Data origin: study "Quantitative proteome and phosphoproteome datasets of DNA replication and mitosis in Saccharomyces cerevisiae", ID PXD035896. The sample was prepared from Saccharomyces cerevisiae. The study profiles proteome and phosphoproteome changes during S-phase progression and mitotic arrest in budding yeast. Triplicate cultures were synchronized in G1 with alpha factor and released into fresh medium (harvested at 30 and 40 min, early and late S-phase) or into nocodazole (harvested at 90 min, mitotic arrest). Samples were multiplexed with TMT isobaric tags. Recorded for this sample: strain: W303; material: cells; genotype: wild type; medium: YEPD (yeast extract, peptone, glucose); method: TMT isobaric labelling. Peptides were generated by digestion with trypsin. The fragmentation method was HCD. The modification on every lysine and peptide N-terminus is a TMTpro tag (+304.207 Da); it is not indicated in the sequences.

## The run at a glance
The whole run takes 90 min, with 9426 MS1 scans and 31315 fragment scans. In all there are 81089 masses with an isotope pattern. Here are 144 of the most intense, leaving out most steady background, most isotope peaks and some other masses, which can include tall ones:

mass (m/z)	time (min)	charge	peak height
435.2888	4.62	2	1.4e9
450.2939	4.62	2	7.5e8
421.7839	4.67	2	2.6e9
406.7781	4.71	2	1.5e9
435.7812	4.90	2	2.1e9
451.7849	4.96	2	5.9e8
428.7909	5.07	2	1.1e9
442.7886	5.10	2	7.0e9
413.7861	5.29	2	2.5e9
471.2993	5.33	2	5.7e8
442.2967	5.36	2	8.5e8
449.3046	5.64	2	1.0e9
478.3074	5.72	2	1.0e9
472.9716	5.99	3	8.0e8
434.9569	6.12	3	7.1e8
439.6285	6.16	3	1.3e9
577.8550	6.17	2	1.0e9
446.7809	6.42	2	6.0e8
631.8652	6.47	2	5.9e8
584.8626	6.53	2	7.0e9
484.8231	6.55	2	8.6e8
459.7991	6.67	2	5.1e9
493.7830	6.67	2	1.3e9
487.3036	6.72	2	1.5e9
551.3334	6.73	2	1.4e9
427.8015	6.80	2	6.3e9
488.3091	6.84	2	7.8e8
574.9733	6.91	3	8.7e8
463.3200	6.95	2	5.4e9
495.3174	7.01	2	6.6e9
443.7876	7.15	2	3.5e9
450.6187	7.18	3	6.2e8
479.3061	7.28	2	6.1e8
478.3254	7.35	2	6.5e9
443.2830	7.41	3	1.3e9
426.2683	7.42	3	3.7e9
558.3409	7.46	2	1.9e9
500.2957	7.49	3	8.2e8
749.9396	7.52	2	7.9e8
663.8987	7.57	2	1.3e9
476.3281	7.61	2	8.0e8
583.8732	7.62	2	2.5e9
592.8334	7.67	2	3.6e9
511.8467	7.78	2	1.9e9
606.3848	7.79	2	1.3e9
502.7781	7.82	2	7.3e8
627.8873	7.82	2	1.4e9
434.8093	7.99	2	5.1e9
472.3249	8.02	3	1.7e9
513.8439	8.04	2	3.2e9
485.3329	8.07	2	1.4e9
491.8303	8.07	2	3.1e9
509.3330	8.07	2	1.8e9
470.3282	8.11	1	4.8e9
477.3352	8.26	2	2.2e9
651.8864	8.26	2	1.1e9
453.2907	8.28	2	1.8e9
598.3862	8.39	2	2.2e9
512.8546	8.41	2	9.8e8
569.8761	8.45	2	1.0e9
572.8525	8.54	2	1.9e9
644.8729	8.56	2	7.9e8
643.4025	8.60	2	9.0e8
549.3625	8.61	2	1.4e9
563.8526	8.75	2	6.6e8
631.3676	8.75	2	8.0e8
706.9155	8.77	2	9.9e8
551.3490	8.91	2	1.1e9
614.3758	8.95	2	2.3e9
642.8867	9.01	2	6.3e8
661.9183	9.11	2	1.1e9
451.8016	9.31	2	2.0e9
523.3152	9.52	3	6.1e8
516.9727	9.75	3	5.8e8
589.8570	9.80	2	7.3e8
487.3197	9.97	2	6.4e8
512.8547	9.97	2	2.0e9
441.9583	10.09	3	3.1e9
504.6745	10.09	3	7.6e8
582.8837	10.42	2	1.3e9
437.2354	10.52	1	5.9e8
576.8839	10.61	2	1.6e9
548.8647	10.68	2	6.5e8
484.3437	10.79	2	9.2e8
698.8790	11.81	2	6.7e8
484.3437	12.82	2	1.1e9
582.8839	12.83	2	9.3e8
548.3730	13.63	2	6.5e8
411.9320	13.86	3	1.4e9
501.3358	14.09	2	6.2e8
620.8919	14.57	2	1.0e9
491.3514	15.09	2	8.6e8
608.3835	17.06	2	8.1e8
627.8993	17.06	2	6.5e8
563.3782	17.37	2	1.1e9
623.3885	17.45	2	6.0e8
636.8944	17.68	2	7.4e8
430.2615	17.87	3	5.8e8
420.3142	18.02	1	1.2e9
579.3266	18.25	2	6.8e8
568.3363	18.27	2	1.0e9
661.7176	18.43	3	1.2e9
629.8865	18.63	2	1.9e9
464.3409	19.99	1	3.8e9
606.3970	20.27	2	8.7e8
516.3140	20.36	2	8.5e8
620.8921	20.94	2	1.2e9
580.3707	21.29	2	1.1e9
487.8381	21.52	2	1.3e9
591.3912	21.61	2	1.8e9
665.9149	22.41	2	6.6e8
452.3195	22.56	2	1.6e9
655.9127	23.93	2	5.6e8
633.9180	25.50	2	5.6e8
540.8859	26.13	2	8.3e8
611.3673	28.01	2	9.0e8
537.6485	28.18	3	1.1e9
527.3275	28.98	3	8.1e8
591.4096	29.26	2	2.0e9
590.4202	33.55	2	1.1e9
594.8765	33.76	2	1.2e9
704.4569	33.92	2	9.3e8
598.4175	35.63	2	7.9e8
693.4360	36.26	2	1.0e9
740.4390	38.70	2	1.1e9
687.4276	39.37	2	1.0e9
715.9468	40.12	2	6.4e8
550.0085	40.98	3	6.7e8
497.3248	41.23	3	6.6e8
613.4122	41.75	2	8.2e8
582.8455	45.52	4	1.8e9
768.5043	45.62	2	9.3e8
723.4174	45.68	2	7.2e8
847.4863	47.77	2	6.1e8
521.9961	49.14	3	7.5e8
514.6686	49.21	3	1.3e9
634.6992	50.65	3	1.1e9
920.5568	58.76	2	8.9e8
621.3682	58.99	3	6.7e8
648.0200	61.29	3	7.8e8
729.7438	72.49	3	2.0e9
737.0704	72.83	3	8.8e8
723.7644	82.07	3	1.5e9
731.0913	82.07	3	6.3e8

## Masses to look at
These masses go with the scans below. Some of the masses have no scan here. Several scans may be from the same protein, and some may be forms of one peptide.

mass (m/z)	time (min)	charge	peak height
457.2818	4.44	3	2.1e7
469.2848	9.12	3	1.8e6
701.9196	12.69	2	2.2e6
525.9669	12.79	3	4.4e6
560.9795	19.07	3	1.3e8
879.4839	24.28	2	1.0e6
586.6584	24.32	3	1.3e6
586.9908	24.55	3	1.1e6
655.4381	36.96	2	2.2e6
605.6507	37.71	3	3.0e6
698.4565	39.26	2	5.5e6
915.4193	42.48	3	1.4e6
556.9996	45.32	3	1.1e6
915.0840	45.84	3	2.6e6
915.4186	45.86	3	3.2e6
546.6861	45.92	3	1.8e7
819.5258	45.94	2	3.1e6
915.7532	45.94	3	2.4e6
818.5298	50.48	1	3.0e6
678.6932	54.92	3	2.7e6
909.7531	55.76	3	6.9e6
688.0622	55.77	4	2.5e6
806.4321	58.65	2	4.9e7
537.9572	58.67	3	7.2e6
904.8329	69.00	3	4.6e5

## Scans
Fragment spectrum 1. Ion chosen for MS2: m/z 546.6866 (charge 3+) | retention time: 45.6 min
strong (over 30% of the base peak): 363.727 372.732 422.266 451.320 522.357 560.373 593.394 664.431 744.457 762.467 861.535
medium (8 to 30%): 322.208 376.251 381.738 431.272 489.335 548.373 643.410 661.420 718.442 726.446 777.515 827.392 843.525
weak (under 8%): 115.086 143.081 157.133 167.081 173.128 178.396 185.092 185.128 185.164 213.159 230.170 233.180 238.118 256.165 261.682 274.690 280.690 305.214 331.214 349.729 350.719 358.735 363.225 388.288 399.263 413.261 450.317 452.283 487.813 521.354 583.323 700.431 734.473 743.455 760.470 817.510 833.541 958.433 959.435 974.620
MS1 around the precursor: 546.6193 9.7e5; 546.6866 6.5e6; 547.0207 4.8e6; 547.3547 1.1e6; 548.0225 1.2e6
Peptide matches:
  ALATTVLAAAK, probability 0.99
Protein: Flavohemoprotein (YHB1, P39676)
Ions assigned:
115.086 → int(AA-CO)
143.081 → int(AA)
157.133 → int(LA-CO)
185.128 → int(LA)
185.164 → int(VL-CO)
213.159 → int(VL)
256.165 → int(LAA)
261.682 → y2 2+
305.214 → cleaved tag
376.251 → b1
451.320 → y1
489.335 → b2
522.357 → y2
560.373 → b3
593.394 → y3
643.410 → b4-H2O
661.420 → b4
664.431 → y4
734.473 → a5
744.457 → b5-H2O
762.467 → b5
777.515 → y5
833.541 → a6
843.525 → b6-H2O
861.535 → b6
974.620 → b7

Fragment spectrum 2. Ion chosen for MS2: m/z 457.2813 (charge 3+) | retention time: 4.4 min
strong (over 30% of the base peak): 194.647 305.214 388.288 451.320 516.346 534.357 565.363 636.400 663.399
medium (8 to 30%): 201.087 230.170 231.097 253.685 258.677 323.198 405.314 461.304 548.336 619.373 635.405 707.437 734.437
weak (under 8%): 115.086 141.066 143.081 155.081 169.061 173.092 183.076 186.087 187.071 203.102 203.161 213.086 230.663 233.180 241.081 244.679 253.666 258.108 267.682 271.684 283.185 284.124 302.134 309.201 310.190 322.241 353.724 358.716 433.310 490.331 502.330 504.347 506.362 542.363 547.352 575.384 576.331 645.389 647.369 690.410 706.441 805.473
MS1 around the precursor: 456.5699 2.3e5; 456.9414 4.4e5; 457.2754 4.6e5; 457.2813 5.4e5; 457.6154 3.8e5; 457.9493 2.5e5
Peptide matches:
  SLSAAANK, probability 0.65
Protein: Serine/threonine-protein kinase CLA4 (CLA4, P48562), if the peptide is right
Ions assigned:
283.185 → y2 2+
305.214 → cleaved tag
310.190 → y3-NH3 2+
433.310 → y1-H2O
451.320 → y1
547.352 → y2-H2O
548.336 → y2-NH3
565.363 → y2
619.373 → y3-NH3
635.405 → a4
636.400 → y3
645.389 → b4-H2O
663.399 → b4
690.410 → y4-NH3
706.441 → a5
707.437 → y4
734.437 → b5
805.473 → b6

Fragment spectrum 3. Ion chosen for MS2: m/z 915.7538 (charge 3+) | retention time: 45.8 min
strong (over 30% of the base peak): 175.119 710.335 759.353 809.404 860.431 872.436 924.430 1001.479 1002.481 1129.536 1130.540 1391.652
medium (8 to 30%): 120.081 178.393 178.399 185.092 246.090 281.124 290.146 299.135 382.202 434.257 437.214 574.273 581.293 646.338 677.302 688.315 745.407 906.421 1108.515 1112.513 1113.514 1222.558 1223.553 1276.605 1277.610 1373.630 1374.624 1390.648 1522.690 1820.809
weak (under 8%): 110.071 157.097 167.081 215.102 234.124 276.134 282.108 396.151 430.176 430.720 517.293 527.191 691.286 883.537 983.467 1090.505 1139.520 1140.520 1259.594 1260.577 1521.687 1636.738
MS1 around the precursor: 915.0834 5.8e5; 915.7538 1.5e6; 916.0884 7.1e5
Peptide matches:
  EM(+15.99)EVDPSNMNFQELANHFDR picked at isotope +2, probability 0.99
Protein: Large ribosomal subunit protein mL53 (MRPL44, P19956)
Ions assigned:
110.071 → Imm-H
120.081 → Imm-F
157.097 → int(PS-CO)
167.081 → int(PS-H2O)
175.119 → y1
185.092 → int(PS)
215.102 → int(VD)
246.090 → int(NM)
276.134 → int(FQ)
281.124 → int(PSN-H2O)
290.146 → y2
299.135 → int(PSN)
430.176 → int(PSNM)
434.257 → b1
437.214 → y3
517.293 → b2-CH4SO
574.273 → y4
581.293 → b2
646.338 → b3-CH4SO
688.315 → y5
691.286 → int(PSNMNF)
710.335 → b3
745.407 → b4-CH4SO
759.353 → y6
809.404 → b4
860.431 → b5-CH4SO
872.436 → y7
906.421 → b5-H2O
924.430 → b5
983.467 → y8-H2O
1001.479 → y8
1002.481 → y8 M+1
1090.505 → b7-H2O
1108.515 → b7
1112.513 → y9-NH3
1113.514 → y9-NH3 M+1
1129.536 → y9
1130.540 → y9 M+1
1222.558 → b8
1223.553 → b8 M+1
1276.605 → y10
1277.610 → y10 M+1
1373.630 → y11-NH3
1374.624 → y11-NH3 M+1
1390.648 → y11
1391.652 → y11 M+1
1521.687 → y12
1522.690 → y12 M+1

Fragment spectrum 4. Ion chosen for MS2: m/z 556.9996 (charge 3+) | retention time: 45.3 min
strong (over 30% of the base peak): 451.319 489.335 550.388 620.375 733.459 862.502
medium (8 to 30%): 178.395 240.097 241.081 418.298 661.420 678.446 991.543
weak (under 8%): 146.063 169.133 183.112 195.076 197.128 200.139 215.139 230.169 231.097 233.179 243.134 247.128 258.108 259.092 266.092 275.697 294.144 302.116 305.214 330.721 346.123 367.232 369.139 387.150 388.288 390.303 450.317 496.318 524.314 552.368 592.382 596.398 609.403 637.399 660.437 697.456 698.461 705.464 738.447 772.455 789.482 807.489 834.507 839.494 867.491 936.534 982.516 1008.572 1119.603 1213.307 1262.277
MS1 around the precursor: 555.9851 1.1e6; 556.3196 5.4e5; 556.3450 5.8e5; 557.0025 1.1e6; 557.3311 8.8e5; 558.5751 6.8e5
Peptide matches:
  LAMLEEQVK, probability 0.99
Protein: Flavohemoprotein (YHB1, P39676)
Ions assigned:
215.139 → int(LE-CO)
231.097 → int(EE-CO)
240.097 → int(EQ-H2O)
241.081 → int(EE-H2O)
243.134 → int(LE)
258.108 → int(EQ)
259.092 → int(EE)
275.697 → y2 2+
305.214 → cleaved tag
369.139 → int(EEQ-H2O)
387.150 → int(EEQ)
390.303 → a1
418.298 → b1
451.319 → y1
489.335 → b2
550.388 → y2
592.382 → a3
620.375 → b3
660.437 → y3-H2O
661.420 → y3-NH3
678.446 → y3
705.464 → a4
733.459 → b4
789.482 → y4-H2O
807.489 → y4
834.507 → a5
862.502 → b5
936.534 → y5
991.543 → b6
1119.603 → b7

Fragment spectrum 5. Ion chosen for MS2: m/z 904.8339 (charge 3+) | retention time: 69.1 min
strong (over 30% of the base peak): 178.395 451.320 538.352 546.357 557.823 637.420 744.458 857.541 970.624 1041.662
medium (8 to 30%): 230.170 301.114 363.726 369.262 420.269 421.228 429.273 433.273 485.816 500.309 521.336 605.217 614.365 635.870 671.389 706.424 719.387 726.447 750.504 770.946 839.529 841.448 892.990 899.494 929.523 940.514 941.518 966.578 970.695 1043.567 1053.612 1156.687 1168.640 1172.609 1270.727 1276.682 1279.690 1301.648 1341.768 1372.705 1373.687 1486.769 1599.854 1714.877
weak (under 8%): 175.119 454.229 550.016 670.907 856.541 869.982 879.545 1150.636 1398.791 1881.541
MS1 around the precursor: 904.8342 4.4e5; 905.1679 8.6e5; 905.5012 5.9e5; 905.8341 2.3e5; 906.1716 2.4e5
Peptide matches:
  KFDDLIAEENPIMQTALR, probability 0.99
Protein: Cytochrome b-c1 complex subunit 7, mitochondrial (QCR7, P00128)
Ions assigned:
175.119 → y1
369.262 → b1 2+
500.309 → b3 2+
557.823 → b4 2+
614.365 → b5 2+
670.907 → b6 2+
706.424 → b7 2+
719.387 → y6
770.946 → b8 2+
929.523 → y8
1043.567 → y9
1172.609 → y10
1301.648 → y11

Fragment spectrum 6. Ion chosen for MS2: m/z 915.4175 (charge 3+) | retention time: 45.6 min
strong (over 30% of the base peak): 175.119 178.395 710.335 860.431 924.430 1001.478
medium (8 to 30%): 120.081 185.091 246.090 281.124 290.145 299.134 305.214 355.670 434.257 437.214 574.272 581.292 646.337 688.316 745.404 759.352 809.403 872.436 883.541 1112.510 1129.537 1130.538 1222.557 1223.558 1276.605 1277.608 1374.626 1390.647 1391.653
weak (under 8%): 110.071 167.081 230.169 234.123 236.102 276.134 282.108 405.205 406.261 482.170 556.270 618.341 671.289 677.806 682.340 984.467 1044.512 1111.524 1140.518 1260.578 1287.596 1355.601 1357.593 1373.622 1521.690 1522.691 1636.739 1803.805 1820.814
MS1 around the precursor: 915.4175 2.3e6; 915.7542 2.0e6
Peptide matches:
  EM(+15.99)EVDPSNMNFQELANHFDR picked at isotope +1, probability 0.85
Protein: Large ribosomal subunit protein mL53 (MRPL44, P19956)
Ions assigned:
110.071 → Imm-H
120.081 → Imm-F
167.081 → int(PS-H2O)
175.119 → y1
185.091 → int(PS)
246.090 → int(NM)
276.134 → int(FQ)
281.124 → int(PSN-H2O)
290.145 → y2
299.134 → int(PSN)
305.214 → cleaved tag
406.261 → a1
434.257 → b1
437.214 → y3
574.272 → y4
581.292 → b2
646.337 → b3-CH4SO
671.289 → y5-NH3
682.340 → a3
688.316 → y5
710.335 → b3
745.404 → b4-CH4SO
759.352 → y6
809.403 → b4
860.431 → b5-CH4SO
872.436 → y7
924.430 → b5
1001.478 → y8
1044.512 → b7-CH4SO
1111.524 → y9-H2O
1112.510 → y9-NH3
1129.537 → y9
1130.538 → y9 M+1
1222.557 → b8
1223.558 → b8 M+1
1276.605 → y10
1277.608 → y10 M+1
1373.622 → y11-NH3
1374.626 → y11-NH3 M+1
1390.647 → y11
1391.653 → y11 M+1
1521.690 → y12
1522.691 → y12 M+1

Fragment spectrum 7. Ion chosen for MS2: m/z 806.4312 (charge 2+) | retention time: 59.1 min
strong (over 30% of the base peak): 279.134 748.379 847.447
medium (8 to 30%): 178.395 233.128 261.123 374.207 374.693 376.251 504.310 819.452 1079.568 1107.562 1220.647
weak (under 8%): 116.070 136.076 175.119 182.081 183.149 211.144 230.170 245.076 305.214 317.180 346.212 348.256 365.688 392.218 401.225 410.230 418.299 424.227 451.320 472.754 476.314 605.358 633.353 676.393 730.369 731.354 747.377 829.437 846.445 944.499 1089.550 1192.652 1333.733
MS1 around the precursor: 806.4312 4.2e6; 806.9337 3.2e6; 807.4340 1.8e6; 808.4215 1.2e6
Peptide matches:
  AQEDVPYLLPY, probability 0.99
Protein: Cytochrome b-c1 complex subunit 7, mitochondrial (QCR7, P00128)
Ions assigned:
136.076 → Imm-Y
182.081 → y1
183.149 → int(LP-CO)
211.144 → int(LP)
245.076 → int(ED)
261.123 → y2-H2O
279.134 → y2
305.214 → cleaved tag
348.256 → a1
374.207 → y3-H2O
376.251 → b1
392.218 → y3
476.314 → a2
504.310 → b2
605.358 → a3
633.353 → b3
730.369 → b4-H2O
731.354 → b4-NH3
748.379 → b4
819.452 → a5
829.437 → b5-H2O
847.447 → b5
944.499 → b6
1079.568 → a7
1089.550 → b7-H2O
1107.562 → b7
1192.652 → a8
1220.647 → b8
1333.733 → b9

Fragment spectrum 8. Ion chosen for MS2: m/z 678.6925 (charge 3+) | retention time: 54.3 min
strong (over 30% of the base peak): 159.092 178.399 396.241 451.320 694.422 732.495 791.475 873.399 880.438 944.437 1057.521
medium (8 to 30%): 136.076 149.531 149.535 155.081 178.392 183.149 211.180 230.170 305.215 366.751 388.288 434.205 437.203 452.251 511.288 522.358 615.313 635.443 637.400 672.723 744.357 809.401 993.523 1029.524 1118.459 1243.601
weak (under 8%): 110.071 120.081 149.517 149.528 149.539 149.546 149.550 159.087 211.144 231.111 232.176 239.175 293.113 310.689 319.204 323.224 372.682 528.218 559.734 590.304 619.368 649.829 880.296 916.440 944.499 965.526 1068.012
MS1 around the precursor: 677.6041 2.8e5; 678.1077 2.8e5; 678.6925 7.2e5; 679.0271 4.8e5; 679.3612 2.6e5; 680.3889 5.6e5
Peptide matches:
  M(+15.99)YEEALWPGWK, probability 0.99
Protein: Flavohemoprotein (YHB1, P39676)
Ions assigned:
136.076 → Imm-Y
155.081 → int(PG)
159.092 → Imm-W
293.113 → int(YE)
305.215 → cleaved tag
310.689 → y2-NH3 2+
319.204 → y2 2+
396.241 → y4 2+
451.320 → y1
452.251 → b1
615.313 → b2
637.400 → y2
694.422 → y3
744.357 → b3
791.475 → y4
809.401 → b4-CH4SO
873.399 → b4
880.438 → b5-CH4SO
916.440 → a5
944.437 → b5
993.523 → b6-CH4SO
1029.524 → a6
1057.521 → b6
1243.601 → b7

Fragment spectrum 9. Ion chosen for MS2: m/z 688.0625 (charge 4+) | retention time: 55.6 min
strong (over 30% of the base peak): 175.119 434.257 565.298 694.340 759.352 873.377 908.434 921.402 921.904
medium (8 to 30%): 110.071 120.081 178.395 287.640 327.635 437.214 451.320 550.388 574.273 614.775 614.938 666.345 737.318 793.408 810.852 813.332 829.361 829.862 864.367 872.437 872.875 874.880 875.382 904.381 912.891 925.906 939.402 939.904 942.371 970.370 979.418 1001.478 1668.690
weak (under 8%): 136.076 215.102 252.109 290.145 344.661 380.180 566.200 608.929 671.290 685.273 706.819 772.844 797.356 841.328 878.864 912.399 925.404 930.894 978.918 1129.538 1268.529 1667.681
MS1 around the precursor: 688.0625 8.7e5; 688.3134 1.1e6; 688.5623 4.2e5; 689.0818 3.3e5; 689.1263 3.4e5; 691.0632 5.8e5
Peptide matches: no reliable match

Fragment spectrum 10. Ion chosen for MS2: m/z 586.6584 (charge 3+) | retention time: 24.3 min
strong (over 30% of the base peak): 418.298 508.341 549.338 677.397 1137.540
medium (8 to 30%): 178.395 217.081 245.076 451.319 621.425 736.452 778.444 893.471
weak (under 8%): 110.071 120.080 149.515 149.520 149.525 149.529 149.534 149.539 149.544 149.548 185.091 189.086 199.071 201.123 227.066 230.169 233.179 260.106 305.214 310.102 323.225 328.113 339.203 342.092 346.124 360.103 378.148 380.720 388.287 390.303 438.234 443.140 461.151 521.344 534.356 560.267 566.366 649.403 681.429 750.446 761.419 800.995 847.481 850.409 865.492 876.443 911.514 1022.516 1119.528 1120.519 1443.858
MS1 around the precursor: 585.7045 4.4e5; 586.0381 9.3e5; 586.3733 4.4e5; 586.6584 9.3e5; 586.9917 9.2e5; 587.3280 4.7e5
Peptide matches:
  IMQTDEDIGK, probability 0.99
Protein: Negative cofactor 2 complex subunit alpha (BUR6, P40096)
Ions assigned:
189.086 → int(TD-CO)
199.071 → int(TD-H2O)
217.081 → int(TD)
227.066 → int(DE-H2O)
245.076 → int(DE)
260.106 → int(MQ)
305.214 → cleaved tag
328.113 → int(TDE-H2O)
342.092 → int(DED-H2O)
346.124 → int(TDE)
360.103 → int(DED)
390.303 → a1
418.298 → b1
451.319 → y1
461.151 → int(TDED)
508.341 → y2
521.344 → a2
549.338 → b2
621.425 → y3
649.403 → a3
677.397 → b3
736.452 → y4
750.446 → a4
761.419 → b4-NH3
778.444 → b4
847.481 → y5-H2O
865.492 → y5
876.443 → b5-NH3
893.471 → b5
1022.516 → b6
1119.528 → b7-H2O
1120.519 → b7-NH3
1137.540 → b7

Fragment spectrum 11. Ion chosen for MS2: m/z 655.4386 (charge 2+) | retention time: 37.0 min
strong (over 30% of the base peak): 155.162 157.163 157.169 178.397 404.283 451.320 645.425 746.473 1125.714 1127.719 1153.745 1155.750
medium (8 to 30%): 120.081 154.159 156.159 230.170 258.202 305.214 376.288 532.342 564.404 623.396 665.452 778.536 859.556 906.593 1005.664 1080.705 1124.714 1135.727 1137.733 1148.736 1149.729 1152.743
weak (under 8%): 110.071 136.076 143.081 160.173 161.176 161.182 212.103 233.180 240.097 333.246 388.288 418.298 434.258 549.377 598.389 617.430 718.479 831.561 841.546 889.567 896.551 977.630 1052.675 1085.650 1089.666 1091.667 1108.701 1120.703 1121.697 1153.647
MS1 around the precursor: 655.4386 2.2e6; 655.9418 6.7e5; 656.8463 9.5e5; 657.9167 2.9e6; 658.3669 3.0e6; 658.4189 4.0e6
Peptide matches:
  GGLITLK, probability 0.25
Protein: TATA-binding protein-associated factor MOT1 (MOT1, P32333), if the peptide is right
Ions assigned:
305.214 → cleaved tag
451.320 → y1
532.342 → b3
564.404 → y2
617.430 → a4
645.425 → b4
665.452 → y3
718.479 → a5
746.473 → b5
778.536 → y4
831.561 → a6
841.546 → b6-H2O
859.556 → b6

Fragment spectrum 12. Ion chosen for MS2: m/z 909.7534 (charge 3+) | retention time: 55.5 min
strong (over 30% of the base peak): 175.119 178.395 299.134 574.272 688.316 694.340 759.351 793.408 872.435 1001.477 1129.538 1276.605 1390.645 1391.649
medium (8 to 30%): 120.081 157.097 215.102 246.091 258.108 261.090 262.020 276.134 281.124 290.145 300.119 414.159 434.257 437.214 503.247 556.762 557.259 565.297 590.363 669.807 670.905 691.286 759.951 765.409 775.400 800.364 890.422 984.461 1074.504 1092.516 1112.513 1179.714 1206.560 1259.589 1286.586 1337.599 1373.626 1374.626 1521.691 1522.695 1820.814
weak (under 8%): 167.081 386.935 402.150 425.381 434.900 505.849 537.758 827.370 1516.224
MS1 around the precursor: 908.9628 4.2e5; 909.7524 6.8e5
Peptide matches:
  EMEVDPSNMNFQELANHFDR, probability 0.99
Protein: Large ribosomal subunit protein mL53 (MRPL44, P19956)
Ions assigned:
120.081 → Imm-F
175.119 → y1
215.102 → int(VD)
246.091 → int(NM)
258.108 → int(QE)
261.090 → int(ME)
276.134 → int(FQ)
281.124 → int(PSN-H2O)
290.145 → y2
299.134 → int(PSN)
300.119 → int(DPS)
414.159 → int(DPSN)
434.257 → b1
437.214 → y3
556.762 → y9-NH3 2+
557.259 → y9-NH3 2+ M+1
565.297 → b2
574.272 → y4
688.316 → y5
691.286 → int(PSNMNF)
694.340 → b3
759.351 → y6
765.409 → a4
775.400 → b4-H2O
793.408 → b4
872.435 → y7
890.422 → b5-H2O
1001.477 → y8
1074.504 → b7-H2O
1092.516 → b7
1112.513 → y9-NH3
1129.538 → y9
1206.560 → b8
1259.589 → y10-NH3
1276.605 → y10
1337.599 → b9
1373.626 → y11-NH3
1374.626 → y11-NH3 M+1
1390.645 → y11
1391.649 → y11 M+1
1521.691 → y12
1522.695 → y12 M+1

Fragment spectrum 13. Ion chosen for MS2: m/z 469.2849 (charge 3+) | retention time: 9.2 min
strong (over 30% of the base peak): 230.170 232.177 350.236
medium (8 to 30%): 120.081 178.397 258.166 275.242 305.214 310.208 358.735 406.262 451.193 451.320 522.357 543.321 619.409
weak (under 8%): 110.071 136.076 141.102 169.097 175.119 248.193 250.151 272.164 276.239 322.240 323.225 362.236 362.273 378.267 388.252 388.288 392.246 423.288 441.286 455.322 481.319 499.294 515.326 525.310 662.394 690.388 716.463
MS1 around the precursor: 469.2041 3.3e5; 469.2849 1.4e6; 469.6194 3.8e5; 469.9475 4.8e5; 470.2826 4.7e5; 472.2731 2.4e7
Peptide matches:
  THFPPAK, probability 0.95
Protein: Negative cofactor 2 complex subunit alpha (BUR6, P40096)
Ions assigned:
110.071 → Imm-H
120.081 → Imm-F
272.164 → b2 2+
305.214 → cleaved tag
310.208 → y3 2+
358.735 → y4 2+
378.267 → a1
406.262 → b1
451.320 → y1
515.326 → a2
522.357 → y2
525.310 → b2-H2O
543.321 → b2
619.409 → y3
662.394 → a3
690.388 → b3
716.463 → y4

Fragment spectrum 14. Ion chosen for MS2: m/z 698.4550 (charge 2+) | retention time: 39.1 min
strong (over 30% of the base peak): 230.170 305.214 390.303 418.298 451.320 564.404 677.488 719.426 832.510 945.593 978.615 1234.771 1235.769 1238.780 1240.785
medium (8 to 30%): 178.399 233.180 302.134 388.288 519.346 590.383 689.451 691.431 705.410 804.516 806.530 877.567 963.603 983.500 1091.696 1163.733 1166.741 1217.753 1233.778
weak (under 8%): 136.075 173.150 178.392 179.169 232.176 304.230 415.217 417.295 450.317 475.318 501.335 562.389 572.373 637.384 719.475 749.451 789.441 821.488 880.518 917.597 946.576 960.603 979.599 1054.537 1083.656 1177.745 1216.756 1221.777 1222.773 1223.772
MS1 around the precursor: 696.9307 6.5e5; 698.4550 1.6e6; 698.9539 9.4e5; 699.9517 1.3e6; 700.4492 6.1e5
Peptide matches:
  ITAEILK, probability 0.65
  ITAELLK, probability 0.30
  LTAELLK, probability 0.05
The sequence fits with Ile and with Leu.
Protein: Negative cofactor 2 complex subunit alpha (BUR6, P40096) (or a close relative)
Ions assigned for the leading candidate:
302.134 → int(TAE)
305.214 → cleaved tag
390.303 → a1
415.217 → int(TAEI)
418.298 → b1
451.320 → y1
501.335 → b2-H2O
519.346 → b2
562.389 → a3
564.404 → y2
572.373 → b3-H2O
590.383 → b3
677.488 → y3
689.451 → prec-H2O 2+
691.431 → a4
719.426 → b4
804.516 → a5
806.530 → y4
832.510 → b5
877.567 → y5
917.597 → a6
945.593 → b6
960.603 → y6-H2O
978.615 → y6

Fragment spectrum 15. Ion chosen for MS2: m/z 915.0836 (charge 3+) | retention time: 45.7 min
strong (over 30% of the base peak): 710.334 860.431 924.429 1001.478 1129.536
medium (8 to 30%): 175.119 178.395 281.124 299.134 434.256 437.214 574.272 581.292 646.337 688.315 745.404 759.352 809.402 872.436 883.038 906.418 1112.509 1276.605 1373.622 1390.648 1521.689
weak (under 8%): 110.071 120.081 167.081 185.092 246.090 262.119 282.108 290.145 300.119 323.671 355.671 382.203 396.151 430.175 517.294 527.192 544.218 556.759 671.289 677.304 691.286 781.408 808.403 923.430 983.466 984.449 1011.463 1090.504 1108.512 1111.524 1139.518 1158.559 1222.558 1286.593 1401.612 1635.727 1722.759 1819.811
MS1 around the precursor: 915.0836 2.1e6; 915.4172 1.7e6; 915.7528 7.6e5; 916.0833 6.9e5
Relative to scan 12, the neutral mass is about 15.99 Da heavier. The peaks in common include that scan's y5, y6, y7, y8, y9, y10, y11 and y12. Moved by the same mass: that scan's b2 to 581.292, b3 to 710.334, b4 to 809.402, b7 to 1108.512, b8 to 1222.558.
Peptide matches:
  EM(+15.99)EVDPSNMNFQELANHFDR, probability 0.99
Protein: Large ribosomal subunit protein mL53 (MRPL44, P19956)
Ions assigned:
110.071 → Imm-H
120.081 → Imm-F
167.081 → int(PS-H2O)
175.119 → y1
185.092 → int(PS)
246.090 → int(NM)
262.119 → int(NF)
281.124 → int(PSN-H2O)
282.108 → int(DPS-H2O)
290.145 → y2
299.134 → int(PSN)
300.119 → int(DPS)
430.175 → int(PSNM)
434.256 → b1
437.214 → y3
517.294 → b2-CH4SO
544.218 → int(PSNMN)
556.759 → y9-NH3 2+
574.272 → y4
581.292 → b2
646.337 → b3-CH4SO
671.289 → y5-NH3
688.315 → y5
691.286 → int(PSNMNF)
710.334 → b3
745.404 → b4-CH4SO
759.352 → y6
781.408 → a4
809.402 → b4
860.431 → b5-CH4SO
872.436 → y7
906.418 → b5-H2O
924.429 → b5
983.466 → y8-H2O
984.449 → y8-NH3
1001.478 → y8
1090.504 → b7-H2O
1108.512 → b7
1111.524 → y9-H2O
1112.509 → y9-NH3
1129.536 → y9
1158.559 → b8-CH4SO
1222.558 → b8
1276.605 → y10
1373.622 → y11-NH3
1390.648 → y11
1521.689 → y12
1635.727 → y13
1722.759 → y14
1819.811 → y15

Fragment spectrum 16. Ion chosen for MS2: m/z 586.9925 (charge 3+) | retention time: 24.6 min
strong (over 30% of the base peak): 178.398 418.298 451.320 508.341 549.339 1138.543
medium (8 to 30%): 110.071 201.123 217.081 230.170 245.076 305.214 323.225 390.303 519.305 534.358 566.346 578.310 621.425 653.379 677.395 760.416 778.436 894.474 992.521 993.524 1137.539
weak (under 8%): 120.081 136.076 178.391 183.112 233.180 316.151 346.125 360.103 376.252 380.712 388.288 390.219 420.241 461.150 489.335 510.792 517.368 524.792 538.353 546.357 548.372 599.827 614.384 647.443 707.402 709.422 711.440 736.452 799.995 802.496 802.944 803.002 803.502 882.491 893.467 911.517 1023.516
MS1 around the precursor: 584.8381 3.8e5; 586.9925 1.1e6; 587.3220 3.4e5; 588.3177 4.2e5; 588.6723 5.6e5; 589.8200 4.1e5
Peptide matches:
  IMQTDEDIGK picked at isotope +1, probability 0.99
Protein: Negative cofactor 2 complex subunit alpha (BUR6, P40096)
Ions assigned:
217.081 → int(TD)
245.076 → int(DE)
305.214 → cleaved tag
346.125 → int(TDE)
360.103 → int(DED)
390.303 → a1
418.298 → b1
451.320 → y1
461.150 → int(TDED)
508.341 → y2
549.339 → b2
621.425 → y3
677.395 → b3
736.452 → y4
893.467 → b5
894.474 → b5 M+1
1137.539 → b7
1138.543 → b7 M+1

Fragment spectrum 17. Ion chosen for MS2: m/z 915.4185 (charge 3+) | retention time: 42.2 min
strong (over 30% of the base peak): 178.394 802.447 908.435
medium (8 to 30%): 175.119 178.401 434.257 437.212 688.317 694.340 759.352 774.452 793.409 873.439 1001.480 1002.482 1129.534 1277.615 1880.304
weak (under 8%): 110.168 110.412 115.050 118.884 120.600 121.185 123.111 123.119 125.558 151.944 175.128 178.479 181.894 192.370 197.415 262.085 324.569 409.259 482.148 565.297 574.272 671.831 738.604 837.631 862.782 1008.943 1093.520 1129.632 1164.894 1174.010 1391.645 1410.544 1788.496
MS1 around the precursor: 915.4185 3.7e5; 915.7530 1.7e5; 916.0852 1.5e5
Peptide matches:
  EMEVDPSNM(+15.99)NFQELANHFDR picked at isotope +1, probability 0.95
Protein: Large ribosomal subunit protein mL53 (MRPL44, P19956)
Ions assigned:
175.119 → y1
434.257 → b1
437.212 → y3
565.297 → b2
574.272 → y4
688.317 → y5
694.340 → b3
759.352 → y6
793.409 → b4
908.435 → b5
1001.480 → y8
1002.482 → y8 M+1
1129.534 → y9

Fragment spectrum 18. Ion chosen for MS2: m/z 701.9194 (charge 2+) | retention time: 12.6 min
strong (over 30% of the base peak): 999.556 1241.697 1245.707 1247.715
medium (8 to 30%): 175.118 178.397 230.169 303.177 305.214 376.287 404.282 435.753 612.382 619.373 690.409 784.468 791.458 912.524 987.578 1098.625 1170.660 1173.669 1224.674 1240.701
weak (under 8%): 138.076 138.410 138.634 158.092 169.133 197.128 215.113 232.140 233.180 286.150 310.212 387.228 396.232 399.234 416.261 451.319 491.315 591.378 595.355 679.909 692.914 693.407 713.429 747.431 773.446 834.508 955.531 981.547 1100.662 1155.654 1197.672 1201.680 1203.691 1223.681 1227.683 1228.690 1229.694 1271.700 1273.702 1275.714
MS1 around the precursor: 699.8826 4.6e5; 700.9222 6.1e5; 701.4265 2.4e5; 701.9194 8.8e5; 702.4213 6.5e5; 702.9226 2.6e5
Peptide matches:
  VSQATPVIAGR, probability 0.99
Protein: Negative cofactor 2 complex subunit alpha (BUR6, P40096)
Ions assigned:
158.092 → y1-NH3
175.118 → y1
215.113 → y2-NH3
232.140 → y2
286.150 → y3-NH3
303.177 → y3
305.214 → cleaved tag
310.212 → int(PVI)
376.287 → a1
399.234 → y4-NH3
404.282 → b1
416.261 → y4
491.315 → b2
591.378 → a3
595.355 → y6-NH3
612.382 → y6
619.373 → b3
690.409 → b4
692.914 → prec-H2O 2+
693.407 → prec-NH3 2+
713.429 → y7
773.446 → b5-H2O
784.468 → y8
791.458 → b5
912.524 → y9
981.547 → y10-H2O
987.578 → b7
999.556 → y10
1100.662 → b8

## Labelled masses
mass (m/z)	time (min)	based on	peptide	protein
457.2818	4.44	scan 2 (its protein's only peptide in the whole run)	SLSAAANK (uncertain)	CLA4, if the peptide is right (rests on one peptide)
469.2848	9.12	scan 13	THFPPAK	BUR6
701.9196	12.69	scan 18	VSQATPVIAGR	BUR6
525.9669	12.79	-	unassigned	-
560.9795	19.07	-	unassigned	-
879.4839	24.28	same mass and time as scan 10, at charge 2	IMQTDEDIGK	BUR6
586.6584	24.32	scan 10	IMQTDEDIGK	BUR6
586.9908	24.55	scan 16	IMQTDEDIGK picked at isotope +1	BUR6
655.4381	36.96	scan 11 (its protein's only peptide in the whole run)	GGLITLK (only a guess)	MOT1, if the peptide is right (rests on one peptide)
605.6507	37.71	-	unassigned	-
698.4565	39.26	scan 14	ITAEILK (I or L uncertain)	BUR6 (or a close relative)
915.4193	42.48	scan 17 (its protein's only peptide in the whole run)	EMEVDPSNM(+15.99)NFQELANHFDR picked at isotope +1	MRPL44 (rests on one peptide)
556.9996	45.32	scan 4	LAMLEEQVK	YHB1
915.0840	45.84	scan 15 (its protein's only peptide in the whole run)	EM(+15.99)EVDPSNMNFQELANHFDR	MRPL44 (rests on one peptide)
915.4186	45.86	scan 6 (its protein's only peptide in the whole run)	EM(+15.99)EVDPSNMNFQELANHFDR picked at isotope +1	MRPL44 (rests on one peptide)
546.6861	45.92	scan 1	ALATTVLAAAK	YHB1
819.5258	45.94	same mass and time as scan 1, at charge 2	ALATTVLAAAK	YHB1
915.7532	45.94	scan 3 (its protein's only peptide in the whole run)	EM(+15.99)EVDPSNMNFQELANHFDR picked at isotope +2	MRPL44 (rests on one peptide)
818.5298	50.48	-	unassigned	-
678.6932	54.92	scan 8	M(+15.99)YEEALWPGWK	YHB1
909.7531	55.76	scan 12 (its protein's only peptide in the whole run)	EMEVDPSNMNFQELANHFDR	MRPL44 (rests on one peptide)
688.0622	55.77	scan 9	unassigned	-
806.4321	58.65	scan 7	AQEDVPYLLPY	QCR7
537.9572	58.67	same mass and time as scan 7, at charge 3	AQEDVPYLLPY	QCR7
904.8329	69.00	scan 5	KFDDLIAEENPIMQTALR	QCR7

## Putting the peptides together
- Scans 1, 4 and 8: 3 peptides of Flavohemoprotein (YHB1, P39676). These scans cover residues 56-66, 140-150 and 288-296 of its 399 residues.
- Scans 5 and 7: 2 peptides of Cytochrome b-c1 complex subunit 7, mitochondrial (QCR7, P00128). These scans cover residues 44-61 and 96-106 of its 127 residues.
- Scans 10, 13, 14, 16 and 18: 4 peptides of Negative cofactor 2 complex subunit alpha (BUR6, P40096). These scans cover residues 51-57, 61-81 and 106-112 of its 142 residues. 1 of the peptides could also come from a close relative.